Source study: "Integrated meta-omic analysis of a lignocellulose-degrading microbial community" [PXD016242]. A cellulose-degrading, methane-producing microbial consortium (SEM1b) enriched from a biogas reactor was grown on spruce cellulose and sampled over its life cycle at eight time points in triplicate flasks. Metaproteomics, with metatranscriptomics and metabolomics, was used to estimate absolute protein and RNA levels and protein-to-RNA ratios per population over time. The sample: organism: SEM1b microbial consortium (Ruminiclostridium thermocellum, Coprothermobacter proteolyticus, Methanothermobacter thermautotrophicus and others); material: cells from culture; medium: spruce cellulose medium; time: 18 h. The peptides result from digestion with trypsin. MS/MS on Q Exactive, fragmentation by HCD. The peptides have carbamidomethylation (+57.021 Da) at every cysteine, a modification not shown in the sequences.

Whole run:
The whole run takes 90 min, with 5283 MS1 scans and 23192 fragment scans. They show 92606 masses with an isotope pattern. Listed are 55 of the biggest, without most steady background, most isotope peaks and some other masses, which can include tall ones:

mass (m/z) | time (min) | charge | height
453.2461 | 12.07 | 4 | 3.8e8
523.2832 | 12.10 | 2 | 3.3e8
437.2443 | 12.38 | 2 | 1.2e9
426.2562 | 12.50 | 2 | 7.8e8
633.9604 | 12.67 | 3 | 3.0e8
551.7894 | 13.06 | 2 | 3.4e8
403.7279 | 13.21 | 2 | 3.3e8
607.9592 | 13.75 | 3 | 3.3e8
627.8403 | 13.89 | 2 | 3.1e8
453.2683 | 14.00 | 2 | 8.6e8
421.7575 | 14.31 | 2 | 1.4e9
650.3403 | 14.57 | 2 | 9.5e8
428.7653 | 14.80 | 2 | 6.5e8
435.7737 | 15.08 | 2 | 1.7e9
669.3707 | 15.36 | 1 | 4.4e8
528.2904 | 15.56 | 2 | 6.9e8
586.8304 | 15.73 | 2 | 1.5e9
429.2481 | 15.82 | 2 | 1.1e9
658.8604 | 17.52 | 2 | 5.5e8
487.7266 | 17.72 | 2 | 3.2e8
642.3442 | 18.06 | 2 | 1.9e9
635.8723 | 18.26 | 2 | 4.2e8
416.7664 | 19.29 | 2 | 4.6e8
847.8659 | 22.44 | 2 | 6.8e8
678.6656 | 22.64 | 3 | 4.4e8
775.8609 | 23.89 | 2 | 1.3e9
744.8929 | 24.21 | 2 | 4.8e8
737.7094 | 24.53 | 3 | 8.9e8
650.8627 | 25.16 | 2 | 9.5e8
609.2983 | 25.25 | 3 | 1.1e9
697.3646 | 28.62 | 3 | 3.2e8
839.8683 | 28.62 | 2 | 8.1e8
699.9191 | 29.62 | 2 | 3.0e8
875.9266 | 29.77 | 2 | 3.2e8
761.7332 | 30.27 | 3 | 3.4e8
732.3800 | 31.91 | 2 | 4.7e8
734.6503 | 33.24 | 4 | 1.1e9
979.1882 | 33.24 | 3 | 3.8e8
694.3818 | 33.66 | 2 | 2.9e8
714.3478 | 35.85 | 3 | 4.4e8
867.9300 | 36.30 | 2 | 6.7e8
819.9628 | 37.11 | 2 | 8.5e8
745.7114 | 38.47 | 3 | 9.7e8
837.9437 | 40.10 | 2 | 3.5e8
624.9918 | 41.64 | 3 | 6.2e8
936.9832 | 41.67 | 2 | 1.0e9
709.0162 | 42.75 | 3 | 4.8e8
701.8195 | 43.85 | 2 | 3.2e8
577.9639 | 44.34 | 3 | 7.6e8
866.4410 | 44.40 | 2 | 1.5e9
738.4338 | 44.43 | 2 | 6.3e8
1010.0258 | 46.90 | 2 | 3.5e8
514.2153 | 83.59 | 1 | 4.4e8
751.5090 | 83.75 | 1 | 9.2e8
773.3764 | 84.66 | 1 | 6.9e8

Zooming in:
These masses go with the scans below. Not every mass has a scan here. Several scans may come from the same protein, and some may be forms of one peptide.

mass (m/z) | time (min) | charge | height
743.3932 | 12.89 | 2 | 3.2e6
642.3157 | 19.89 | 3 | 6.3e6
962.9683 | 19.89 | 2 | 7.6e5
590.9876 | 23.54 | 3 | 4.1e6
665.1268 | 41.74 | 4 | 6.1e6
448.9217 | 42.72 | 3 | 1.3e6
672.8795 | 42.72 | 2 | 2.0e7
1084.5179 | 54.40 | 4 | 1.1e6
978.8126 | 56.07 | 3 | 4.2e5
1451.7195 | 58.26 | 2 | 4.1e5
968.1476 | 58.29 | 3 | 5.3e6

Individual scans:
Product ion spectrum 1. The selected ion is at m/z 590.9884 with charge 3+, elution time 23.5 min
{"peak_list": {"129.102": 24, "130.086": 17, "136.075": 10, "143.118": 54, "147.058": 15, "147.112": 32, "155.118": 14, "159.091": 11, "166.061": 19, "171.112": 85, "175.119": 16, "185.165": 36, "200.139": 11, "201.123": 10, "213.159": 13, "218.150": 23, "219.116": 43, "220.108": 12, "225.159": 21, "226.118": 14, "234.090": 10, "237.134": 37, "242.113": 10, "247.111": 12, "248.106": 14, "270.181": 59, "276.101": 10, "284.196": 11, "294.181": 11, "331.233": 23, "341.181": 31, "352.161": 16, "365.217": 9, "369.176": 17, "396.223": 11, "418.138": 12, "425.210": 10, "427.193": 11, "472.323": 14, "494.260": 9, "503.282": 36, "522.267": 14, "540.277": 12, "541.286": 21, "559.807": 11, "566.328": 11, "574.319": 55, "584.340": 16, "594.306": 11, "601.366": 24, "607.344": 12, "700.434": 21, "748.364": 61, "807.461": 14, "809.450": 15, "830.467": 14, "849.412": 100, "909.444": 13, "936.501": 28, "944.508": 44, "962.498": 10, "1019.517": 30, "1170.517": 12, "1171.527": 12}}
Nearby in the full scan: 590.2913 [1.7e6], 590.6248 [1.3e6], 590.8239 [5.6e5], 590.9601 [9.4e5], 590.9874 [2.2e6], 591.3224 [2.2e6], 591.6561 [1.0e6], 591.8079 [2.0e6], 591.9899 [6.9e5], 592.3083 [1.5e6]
Labelled peaks: y1 (147.112); y2 (218.150); y3 (331.233); y7 (748.364); y8 (849.412); y8(2+) (425.210); y9 (962.498); y10 (1019.517); y12(2+) (594.306); b2 (171.112); b3 (270.181); b7 (584.340); b10 (809.450); y1-H2O (129.102); y1-NH3 (130.086); y2-H2O (200.139); y2-NH3 (201.123); b7-H2O (566.328); a2 (143.118); internal-VI-CO (185.165); internal-VI (213.159); internal-GPA (226.118); internal-SGP (242.113); internal-AVI (284.196); internal-CAAD (418.138)
Leading candidate: VAVIGSGPAGLTCAADLAK
Estimated probability: 0.99
Source protein: NADPH-dependent glutamate synthase (Cst_c05270, L7VLN6, Thermoclostridium stercorarium)

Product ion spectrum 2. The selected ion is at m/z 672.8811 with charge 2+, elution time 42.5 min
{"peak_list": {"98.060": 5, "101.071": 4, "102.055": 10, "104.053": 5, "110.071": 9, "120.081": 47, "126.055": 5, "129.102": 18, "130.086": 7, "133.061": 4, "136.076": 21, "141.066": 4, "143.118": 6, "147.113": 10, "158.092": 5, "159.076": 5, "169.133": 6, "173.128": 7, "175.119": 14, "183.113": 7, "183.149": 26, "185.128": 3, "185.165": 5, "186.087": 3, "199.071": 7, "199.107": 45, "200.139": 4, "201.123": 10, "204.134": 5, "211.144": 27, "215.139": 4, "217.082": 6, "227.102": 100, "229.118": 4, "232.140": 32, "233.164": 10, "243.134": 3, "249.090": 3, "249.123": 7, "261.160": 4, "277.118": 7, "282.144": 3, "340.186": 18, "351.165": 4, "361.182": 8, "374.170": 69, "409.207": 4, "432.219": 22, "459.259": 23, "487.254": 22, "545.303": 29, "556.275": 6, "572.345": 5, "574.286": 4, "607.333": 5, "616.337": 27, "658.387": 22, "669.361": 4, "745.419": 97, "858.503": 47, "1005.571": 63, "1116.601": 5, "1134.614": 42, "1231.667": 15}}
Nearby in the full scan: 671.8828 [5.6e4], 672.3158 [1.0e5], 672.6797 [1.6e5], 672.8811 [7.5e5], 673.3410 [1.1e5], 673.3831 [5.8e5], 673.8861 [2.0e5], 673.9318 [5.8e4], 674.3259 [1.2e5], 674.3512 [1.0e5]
Labelled peaks: y1 (175.119); y2 (232.140); y3 (361.182); y4 (432.219); y5 (545.303); y6 (658.387); y7 (745.419); y8 (858.503); y9 (1005.571); y10 (1134.614); y11 (1231.667); y11(2+) (616.337); b2 (211.144); b3 (340.186); b4 (487.254); y1-NH3 (158.092); y10-H2O (1116.601); y11-H2O(2+) (607.333); b6-H2O (669.361); a2 (183.149); a4 (459.259); internal-IS-CO (173.128); internal-IS-H2O (183.113); internal-IA (185.128); internal-PE-CO (199.107); internal-IS (201.123); internal-PE (227.102); internal-FI-CO (233.164); internal-EF-CO (249.123); internal-FI (261.160); internal-EF (277.118); internal-PEF (374.170); internal-PEFIS (574.286); Imm-E (102.055); Imm-F (120.081)
Leading candidate: IPEFISLIAEGR
Estimated probability: 0.99
Source protein: NADPH-dependent glutamate synthase (Cst_c05270, L7VLN6, Thermoclostridium stercorarium)

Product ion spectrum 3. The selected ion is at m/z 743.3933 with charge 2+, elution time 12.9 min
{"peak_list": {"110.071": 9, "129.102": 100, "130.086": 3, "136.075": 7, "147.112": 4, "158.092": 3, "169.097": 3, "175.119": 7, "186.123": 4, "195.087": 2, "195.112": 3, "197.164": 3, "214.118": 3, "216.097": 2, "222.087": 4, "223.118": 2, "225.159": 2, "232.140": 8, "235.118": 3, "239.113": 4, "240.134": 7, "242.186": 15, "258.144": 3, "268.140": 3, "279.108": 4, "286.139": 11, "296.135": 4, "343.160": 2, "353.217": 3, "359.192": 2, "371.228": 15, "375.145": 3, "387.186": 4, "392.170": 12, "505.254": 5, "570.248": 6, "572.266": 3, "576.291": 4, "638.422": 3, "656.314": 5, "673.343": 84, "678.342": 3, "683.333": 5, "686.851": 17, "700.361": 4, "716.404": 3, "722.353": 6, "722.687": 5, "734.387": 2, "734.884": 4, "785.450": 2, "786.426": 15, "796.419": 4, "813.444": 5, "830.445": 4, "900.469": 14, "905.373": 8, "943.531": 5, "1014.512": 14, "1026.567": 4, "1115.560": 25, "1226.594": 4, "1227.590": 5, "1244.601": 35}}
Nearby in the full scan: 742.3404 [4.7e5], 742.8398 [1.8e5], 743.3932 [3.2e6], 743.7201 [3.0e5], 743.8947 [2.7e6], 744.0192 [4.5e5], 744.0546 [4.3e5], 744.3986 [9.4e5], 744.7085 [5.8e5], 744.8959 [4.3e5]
Labelled peaks: y1 (175.119); y2 (232.140); y3 (392.170); y4 (505.254); y5 (576.291); y6 (673.343); y7 (786.426); y8 (900.469); y9 (1014.512); y10 (1115.560); y11 (1244.601); y12(2+) (686.851); b2 (242.186); b3 (371.228); b6 (700.361); b7 (813.444); y1-NH3 (158.092); y3-NH3 (375.145); y6-NH3 (656.314); y11-H2O (1226.594); y12-NH3(2+) (678.342); b2-NH3 (225.159); b3-H2O (353.217); b6-NH3 (683.333); b7-NH3 (796.419); a7 (785.450); parent-H2O(2+) (734.387); parent-NH3(2+) (734.884); internal-PA (169.097); internal-TN (216.097); internal-KE-H2O (240.134); internal-KE (258.144); internal-KET (359.192); y11-H2O 13C (1227.590)
Leading candidate: IKETNNLPAICGR
Estimated probability: 0.99
Source protein: NADPH-dependent glutamate synthase (Cst_c05270, L7VLN6, Thermoclostridium stercorarium)

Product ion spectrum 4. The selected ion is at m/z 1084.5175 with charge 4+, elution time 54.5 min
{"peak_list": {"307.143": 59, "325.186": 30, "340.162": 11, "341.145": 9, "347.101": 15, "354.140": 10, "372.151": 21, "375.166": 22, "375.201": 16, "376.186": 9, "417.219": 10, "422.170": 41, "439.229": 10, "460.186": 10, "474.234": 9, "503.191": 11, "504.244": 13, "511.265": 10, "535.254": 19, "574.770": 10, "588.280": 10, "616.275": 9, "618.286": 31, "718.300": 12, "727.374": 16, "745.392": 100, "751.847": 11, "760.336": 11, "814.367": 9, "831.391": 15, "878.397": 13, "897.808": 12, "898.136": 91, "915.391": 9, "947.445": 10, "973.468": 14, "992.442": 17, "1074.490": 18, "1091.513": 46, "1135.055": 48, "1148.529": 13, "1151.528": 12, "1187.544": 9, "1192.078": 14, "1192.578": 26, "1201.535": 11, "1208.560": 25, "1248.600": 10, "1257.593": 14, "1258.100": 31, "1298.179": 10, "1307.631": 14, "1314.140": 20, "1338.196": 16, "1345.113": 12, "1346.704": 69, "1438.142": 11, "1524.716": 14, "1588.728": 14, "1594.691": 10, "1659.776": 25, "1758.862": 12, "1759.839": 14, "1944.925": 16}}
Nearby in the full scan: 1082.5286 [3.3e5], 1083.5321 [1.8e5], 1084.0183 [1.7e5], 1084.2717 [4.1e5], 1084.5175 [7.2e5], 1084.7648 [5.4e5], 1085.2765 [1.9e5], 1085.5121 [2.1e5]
Labelled peaks: y2 (307.143); y3 (422.170); y4 (535.254); y6 (745.392); y8 (947.445); y8(2+) (474.234); y10 (1151.528); y11 (1208.560); y12 (1307.631); y15 (1588.728); y16 (1659.776); y17 (1758.862); y18 (1944.925); y21(2+) (1135.055); y22(2+) (1192.078); y23(2+) (1257.593); y24(2+) (1314.140); b3 (375.201); b4 (504.244); b5 (618.286); b7 (878.397); b8 (992.442); b9 (1091.513); b10 (1148.529); y6-H2O (727.374); y23-H2O(2+) (1248.600); b9-NH3 (1074.490); internal-PQV (325.186); internal-NPQ (340.162); internal-ENP (341.145); internal-DCA (347.101); internal-QEN-H2O (354.140); internal-QEN (372.151); internal-NPY (375.166); internal-NPQV (439.229); internal-DCAI (460.186); internal-PQVW (511.265); y22(2+) 13C (1192.578); y23(2+) 13C (1258.100)
Leading candidate: FVQENPYNVGVDCAILMNPQVWVASGHVGGFSDPLIDCK via the M+2 peak
Estimated probability: 0.98
Source protein: Glycine--tRNA ligase (glyQS, A3DF15, Acetivibrio thermocellus)

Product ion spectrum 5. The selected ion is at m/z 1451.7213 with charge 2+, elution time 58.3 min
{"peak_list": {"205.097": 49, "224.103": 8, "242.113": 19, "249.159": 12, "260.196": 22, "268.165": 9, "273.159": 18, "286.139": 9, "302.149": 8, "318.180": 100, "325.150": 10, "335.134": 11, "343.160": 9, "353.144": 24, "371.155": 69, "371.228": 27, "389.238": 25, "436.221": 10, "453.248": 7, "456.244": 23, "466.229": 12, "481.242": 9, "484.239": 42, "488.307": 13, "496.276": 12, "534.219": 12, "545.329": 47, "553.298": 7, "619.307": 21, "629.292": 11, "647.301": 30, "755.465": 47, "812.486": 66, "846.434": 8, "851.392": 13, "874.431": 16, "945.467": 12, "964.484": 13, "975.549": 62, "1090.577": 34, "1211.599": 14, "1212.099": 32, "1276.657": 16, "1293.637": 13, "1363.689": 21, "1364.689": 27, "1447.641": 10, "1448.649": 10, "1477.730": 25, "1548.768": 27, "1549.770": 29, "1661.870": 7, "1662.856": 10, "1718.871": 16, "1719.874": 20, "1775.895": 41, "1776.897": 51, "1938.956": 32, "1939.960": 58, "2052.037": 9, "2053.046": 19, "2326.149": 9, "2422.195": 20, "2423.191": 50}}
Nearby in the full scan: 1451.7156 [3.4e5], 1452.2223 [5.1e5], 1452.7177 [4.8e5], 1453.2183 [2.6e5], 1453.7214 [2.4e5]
Labelled peaks: y2 (260.196); y3 (389.238); y4 (488.307); y5 (545.329); y7 (755.465); y8 (812.486); y9 (975.549); y10 (1090.577); y11 (1276.657); y12 (1363.689); y13 (1477.730); y14 (1548.768); y16 (1718.871); y17 (1775.895); y18 (1938.956); y19 (2052.037); y23 (2422.195); y23(2+) (1211.599); b2 (205.097); b3 (318.180); b4 (481.242); b8 (851.392); b9 (964.484); y3-H2O (371.228); a4 (453.248); internal-PGS-H2O (224.103); internal-PGS (242.113); internal-GPL (268.165); internal-GVE (286.139); internal-PGSE (371.155); internal-PGSEI (484.239); internal-PLGVE (496.276); internal-PGSEIY (647.301); y23(2+) 13C (1212.099); y12 13C (1364.689); y14 13C (1549.770); y16 13C (1719.874); y17 13C (1776.897); y18 13C (1939.960); y19 13C (2053.046); y23 13C (2423.191)
Leading candidate: GFIYPGSEIYGGLANSWDYGPLGVELK
Estimated probability: 0.99
Source protein: Glycine--tRNA ligase (glyQS, A3DF15, Acetivibrio thermocellus)

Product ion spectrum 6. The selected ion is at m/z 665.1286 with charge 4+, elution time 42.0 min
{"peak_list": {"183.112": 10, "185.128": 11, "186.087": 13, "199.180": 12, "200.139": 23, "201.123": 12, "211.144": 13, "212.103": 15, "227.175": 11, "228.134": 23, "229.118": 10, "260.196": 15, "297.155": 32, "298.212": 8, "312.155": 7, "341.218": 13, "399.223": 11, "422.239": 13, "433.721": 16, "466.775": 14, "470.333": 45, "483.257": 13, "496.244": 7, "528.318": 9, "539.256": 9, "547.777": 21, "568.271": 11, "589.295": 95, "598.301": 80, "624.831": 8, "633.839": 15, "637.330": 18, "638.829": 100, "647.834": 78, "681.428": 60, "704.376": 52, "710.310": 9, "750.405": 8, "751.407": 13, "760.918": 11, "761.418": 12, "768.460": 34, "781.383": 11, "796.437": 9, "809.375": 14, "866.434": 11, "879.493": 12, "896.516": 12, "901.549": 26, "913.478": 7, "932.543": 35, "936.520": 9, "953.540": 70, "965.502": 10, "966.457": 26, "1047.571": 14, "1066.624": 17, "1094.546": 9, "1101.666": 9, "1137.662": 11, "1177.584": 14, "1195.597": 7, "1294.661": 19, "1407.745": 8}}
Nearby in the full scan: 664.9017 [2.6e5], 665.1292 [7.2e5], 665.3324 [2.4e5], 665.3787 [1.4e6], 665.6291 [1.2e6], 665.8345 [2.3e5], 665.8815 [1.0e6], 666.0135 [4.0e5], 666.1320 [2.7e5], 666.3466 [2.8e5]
Labelled peaks: nothing assigned
Leading candidate: not identified

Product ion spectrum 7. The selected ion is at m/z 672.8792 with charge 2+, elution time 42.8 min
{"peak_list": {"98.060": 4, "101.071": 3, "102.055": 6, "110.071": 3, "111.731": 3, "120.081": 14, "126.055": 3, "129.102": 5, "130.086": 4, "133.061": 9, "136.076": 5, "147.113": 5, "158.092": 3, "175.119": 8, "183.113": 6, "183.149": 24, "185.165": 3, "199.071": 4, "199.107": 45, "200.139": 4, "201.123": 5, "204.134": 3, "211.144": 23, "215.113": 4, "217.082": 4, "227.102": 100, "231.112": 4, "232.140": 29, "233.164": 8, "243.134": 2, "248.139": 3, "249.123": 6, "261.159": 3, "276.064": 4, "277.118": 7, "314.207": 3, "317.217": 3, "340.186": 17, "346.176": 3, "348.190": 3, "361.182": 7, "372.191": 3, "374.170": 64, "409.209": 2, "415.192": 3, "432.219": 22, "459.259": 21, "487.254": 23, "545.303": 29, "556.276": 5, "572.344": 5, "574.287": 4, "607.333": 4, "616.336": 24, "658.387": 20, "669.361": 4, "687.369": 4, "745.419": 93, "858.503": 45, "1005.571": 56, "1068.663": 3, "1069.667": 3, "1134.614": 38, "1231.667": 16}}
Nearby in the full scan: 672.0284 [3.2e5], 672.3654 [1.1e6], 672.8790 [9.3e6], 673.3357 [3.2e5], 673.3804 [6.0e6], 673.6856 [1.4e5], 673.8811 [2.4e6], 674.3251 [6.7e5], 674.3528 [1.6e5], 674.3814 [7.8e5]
Same precursor as scan 2 and at about the same time. The peaks in common include that scan's y5, y6, y7, y8, y9, y10, y11 and y11(2+).
Labelled peaks: y1 (175.119); y2 (232.140); y3 (361.182); y4 (432.219); y5 (545.303); y6 (658.387); y7 (745.419); y8 (858.503); y9 (1005.571); y10 (1134.614); y11 (1231.667); y11(2+) (616.336); b2 (211.144); b3 (340.186); b4 (487.254); b6 (687.369); y1-NH3 (158.092); y2-NH3 (215.113); y4-NH3 (415.192); y11-H2O(2+) (607.333); b6-H2O (669.361); a2 (183.149); a4 (459.259); internal-IS-H2O (183.113); internal-PE-CO (199.107); internal-IS (201.123); internal-PE (227.102); internal-FI-CO (233.164); internal-EF-CO (249.123); internal-FI (261.159); internal-EF (277.118); internal-ISL (314.207); internal-FIS (348.190); internal-PEF (374.170); internal-PEFIS (574.287); Imm-E (102.055); Imm-F (120.081)
Leading candidate: IPEFISLIAEGR
Estimated probability: 0.99
Source protein: NADPH-dependent glutamate synthase (Cst_c05270, L7VLN6, Thermoclostridium stercorarium)

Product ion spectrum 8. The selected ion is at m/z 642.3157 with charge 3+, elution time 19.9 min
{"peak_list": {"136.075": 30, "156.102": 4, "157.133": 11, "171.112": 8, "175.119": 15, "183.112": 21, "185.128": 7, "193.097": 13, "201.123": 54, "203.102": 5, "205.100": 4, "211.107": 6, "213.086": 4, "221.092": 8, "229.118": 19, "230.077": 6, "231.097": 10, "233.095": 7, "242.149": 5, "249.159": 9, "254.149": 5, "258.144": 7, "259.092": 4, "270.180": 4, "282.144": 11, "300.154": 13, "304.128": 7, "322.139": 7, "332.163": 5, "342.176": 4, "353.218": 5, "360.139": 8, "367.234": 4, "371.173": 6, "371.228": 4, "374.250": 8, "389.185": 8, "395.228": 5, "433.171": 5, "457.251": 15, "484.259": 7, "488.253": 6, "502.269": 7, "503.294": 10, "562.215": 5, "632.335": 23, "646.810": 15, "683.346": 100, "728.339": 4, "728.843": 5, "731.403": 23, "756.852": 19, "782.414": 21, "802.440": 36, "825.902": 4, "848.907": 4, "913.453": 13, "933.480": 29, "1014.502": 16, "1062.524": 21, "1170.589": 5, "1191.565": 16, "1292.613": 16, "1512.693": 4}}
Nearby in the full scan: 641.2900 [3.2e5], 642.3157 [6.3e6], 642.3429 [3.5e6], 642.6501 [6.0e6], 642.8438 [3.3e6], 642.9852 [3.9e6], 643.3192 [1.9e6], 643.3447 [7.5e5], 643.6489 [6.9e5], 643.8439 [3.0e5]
Labelled peaks: y1 (175.119); y3 (374.250); y4 (503.294); y5 (632.335); y6 (731.403); y7 (802.440); y8 (933.480); y9 (1062.524); y10 (1191.565); y11 (1292.613); y11(2+) (646.810); y12(2+) (728.339); y13 (1512.693); y13(2+) (756.852); y15(2+) (848.907); b2 (229.118); b3 (300.154); b2-H2O (211.107); b3-H2O (282.144); b4-H2O (395.228); a2 (201.123); internal-AL-CO (157.133); internal-AL (185.128); internal-GY-CO (193.097); internal-TE-CO (203.102); internal-TE-H2O (213.086); internal-GY (221.092); internal-TE (231.097); internal-ALG (242.149); internal-EE (259.092); internal-GYT-H2O (304.128); internal-GYT (322.139); internal-TEE (360.139); Imm-Y (136.075); y12(2+) 13C (728.843)
Leading candidate: EVALGYTEEMAVEEAKR
Estimated probability: 0.99
Source protein: NADPH-dependent glutamate synthase (Cst_c05270, L7VLN6, Thermoclostridium stercorarium)
Likely co-fragmented peptide: IGVTMVPEGPAGR, 2+, precursor 642.34. Ions: b2 (171.112); b3 (270.180); b4 (371.228); y5 (457.251); b5 (502.269); y7 (683.346); y8 (782.414); y9 (913.453); y10 (1014.502); y12 (1170.589)

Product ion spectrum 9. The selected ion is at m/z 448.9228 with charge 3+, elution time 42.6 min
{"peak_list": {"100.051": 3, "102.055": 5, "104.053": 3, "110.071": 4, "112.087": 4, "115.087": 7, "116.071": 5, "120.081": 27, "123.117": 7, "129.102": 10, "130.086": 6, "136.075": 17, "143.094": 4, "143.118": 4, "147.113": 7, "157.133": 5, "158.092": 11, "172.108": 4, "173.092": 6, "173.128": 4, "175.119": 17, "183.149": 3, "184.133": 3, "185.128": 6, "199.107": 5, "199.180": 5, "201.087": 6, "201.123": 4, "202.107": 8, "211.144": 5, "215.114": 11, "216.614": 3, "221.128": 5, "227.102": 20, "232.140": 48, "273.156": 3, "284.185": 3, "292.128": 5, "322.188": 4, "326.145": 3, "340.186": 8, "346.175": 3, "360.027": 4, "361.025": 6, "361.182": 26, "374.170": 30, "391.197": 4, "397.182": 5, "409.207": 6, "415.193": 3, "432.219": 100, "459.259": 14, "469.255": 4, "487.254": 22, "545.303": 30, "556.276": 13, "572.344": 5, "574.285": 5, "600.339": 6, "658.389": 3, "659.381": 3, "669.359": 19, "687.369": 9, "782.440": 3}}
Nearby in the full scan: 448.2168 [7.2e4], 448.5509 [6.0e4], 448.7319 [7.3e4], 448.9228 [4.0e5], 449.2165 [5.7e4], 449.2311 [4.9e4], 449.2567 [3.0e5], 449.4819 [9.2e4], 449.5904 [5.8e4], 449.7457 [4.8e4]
Same neutral mass as scan 2, in a different charge state and at about the same time. Recurring here: scan 2's b3, b4, y1, y2, y3, y4, y5 and y6.
Labelled peaks: y1 (175.119); y2 (232.140); y3 (361.182); y4 (432.219); y4(2+) (216.614); y5 (545.303); y5(2+) (273.156); y6 (658.389); b2 (211.144); b3 (340.186); b4 (487.254); b5 (600.339); b6 (687.369); y1-NH3 (158.092); y2-NH3 (215.114); y4-NH3 (415.193); b6-H2O (669.359); b7-H2O (782.440); a2 (183.149); a4 (459.259); a5 (572.344); internal-IA-CO (157.133); internal-AE-CO (173.092); internal-IS-CO (173.128); internal-IA (185.128); internal-PE-CO (199.107); internal-AE (201.087); internal-IS (201.123); internal-PE (227.102); internal-PEF (374.170); internal-PEFIS (574.285); Imm-E (102.055); Imm-R-NH3 (112.087); Imm-F (120.081)
Leading candidate: IPEFISLIAEGR
Estimated probability: 0.99
Source protein: NADPH-dependent glutamate synthase (Cst_c05270, L7VLN6, Thermoclostridium stercorarium)

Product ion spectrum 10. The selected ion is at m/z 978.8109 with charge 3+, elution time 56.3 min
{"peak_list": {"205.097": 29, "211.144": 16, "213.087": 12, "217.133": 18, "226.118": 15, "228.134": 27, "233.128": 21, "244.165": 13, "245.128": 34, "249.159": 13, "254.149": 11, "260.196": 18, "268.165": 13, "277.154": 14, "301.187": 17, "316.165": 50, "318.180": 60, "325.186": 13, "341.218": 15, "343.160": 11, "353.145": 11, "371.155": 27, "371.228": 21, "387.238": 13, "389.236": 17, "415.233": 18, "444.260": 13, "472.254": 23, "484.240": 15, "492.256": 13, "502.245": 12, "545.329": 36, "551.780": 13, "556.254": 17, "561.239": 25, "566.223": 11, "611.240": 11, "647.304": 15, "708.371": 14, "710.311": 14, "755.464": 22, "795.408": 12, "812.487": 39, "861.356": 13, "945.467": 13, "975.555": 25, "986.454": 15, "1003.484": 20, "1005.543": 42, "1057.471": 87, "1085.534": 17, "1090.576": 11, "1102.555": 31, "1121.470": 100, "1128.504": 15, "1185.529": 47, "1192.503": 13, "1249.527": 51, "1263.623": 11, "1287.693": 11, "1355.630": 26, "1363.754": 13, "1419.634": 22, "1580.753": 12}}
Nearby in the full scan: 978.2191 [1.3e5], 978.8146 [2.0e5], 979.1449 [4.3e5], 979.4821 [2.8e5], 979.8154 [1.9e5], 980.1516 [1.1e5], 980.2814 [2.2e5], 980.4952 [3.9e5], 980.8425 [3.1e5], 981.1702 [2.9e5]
Labelled peaks: y2 (260.196); y3 (389.236); y5 (545.329); y7 (755.464); y8 (812.487); y9 (975.555); y10 (1090.576); y14 (1580.753); b2 (205.097); b3 (318.180); y3-H2O (371.228); internal-GGL (228.134); internal-GPL (268.165); internal-GPLG (325.186); internal-PGSE (371.155); internal-PGSEI (484.240); internal-PGSEIY (647.304)
Leading candidate: GFIYPGSEIYGGLANSW[Dioxidation]DYGPLGVELK
Estimated probability: 0.35
Source protein: Glycine--tRNA ligase (glyQS, A3DF15, Acetivibrio thermocellus), if the peptide is right

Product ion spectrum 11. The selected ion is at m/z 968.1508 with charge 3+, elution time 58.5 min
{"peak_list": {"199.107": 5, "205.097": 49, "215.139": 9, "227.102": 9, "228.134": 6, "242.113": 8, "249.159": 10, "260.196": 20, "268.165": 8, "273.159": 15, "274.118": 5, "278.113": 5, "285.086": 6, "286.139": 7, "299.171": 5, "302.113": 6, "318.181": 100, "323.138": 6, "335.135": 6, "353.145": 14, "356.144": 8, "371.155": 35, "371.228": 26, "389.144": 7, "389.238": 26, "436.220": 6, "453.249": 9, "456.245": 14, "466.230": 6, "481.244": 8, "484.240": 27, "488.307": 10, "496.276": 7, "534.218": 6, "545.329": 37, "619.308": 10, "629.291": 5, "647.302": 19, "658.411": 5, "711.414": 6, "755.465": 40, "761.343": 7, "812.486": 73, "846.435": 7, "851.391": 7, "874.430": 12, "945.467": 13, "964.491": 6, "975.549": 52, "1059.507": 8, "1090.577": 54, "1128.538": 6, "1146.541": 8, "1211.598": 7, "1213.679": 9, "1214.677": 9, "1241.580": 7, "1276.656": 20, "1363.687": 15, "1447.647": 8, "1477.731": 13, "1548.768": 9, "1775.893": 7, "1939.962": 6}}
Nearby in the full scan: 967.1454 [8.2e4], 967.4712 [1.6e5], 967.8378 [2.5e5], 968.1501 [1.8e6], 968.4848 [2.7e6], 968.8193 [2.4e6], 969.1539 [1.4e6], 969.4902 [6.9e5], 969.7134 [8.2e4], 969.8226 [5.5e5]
The same neutral mass as scan 5, at another charge and at about the same time. Recurring here: scan 5's y9, y10, y11, y12, y13, y14, y17 and y23(2+).
Labelled peaks: y2 (260.196); y3 (389.238); y4 (488.307); y5 (545.329); y6 (658.411); y7 (755.465); y8 (812.486); y9 (975.549); y10 (1090.577); y11 (1276.656); y12 (1363.687); y13 (1477.731); y14 (1548.768); y17 (1775.893); y23(2+) (1211.598); b2 (205.097); b3 (318.181); b4 (481.244); b8 (851.391); b12 (1241.580); y3-H2O (371.228); a4 (453.249); internal-GGL (228.134); internal-PGS (242.113); internal-GPL (268.165); internal-SW (274.118); internal-YGG (278.113); internal-GVE (286.139); internal-LAN (299.171); internal-WD (302.113); internal-PGSE (371.155); internal-SWD (389.144); internal-PGSEI (484.240); internal-PLGVE (496.276); internal-PGSEIY (647.302)
Leading candidate: GFIYPGSEIYGGLANSWDYGPLGVELK
Estimated probability: 0.99
Source protein: Glycine--tRNA ligase (glyQS, A3DF15, Acetivibrio thermocellus)

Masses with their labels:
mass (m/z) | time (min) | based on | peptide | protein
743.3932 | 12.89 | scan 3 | IKETNNLPAICGR | NADPH-dependent glutamate synthase (L7VLN6)
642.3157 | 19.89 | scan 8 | EVALGYTEEMAVEEAKR | NADPH-dependent glutamate synthase (L7VLN6)
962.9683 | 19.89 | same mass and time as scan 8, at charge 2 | EVALGYTEEMAVEEAKR | NADPH-dependent glutamate synthase (L7VLN6)
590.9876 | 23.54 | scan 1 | VAVIGSGPAGLTCAADLAK | NADPH-dependent glutamate synthase (L7VLN6)
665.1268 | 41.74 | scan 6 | unknown | -
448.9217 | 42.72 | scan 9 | IPEFISLIAEGR | NADPH-dependent glutamate synthase (L7VLN6)
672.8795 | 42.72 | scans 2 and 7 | IPEFISLIAEGR | NADPH-dependent glutamate synthase (L7VLN6)
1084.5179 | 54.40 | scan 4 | FVQENPYNVGVDCAILMNPQVWVASGHVGGFSDPLIDCK via the M+2 peak | glyQS
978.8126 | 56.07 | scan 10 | GFIYPGSEIYGGLANSW[Dioxidation]DYGPLGVELK (only a guess) | glyQS, if the peptide is right
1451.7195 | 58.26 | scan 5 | GFIYPGSEIYGGLANSWDYGPLGVELK | glyQS
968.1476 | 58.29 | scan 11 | GFIYPGSEIYGGLANSWDYGPLGVELK | glyQS

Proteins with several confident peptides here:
- Scans 1, 2, 3, 7, 8 and 9: 4 peptides of NADPH-dependent glutamate synthase (Cst_c05270, L7VLN6, Thermoclostridium stercorarium). These scans cover residues 25-41, 60-71, 79-91 and 143-161 of its 465 residues.
- Scans 4, 5 and 11: 2 peptides of Glycine--tRNA ligase (glyQS, A3DF15, Acetivibrio thermocellus). These scans cover residues 18-44 and 55-93 of its 462 residues. Scan 10 may belong here too.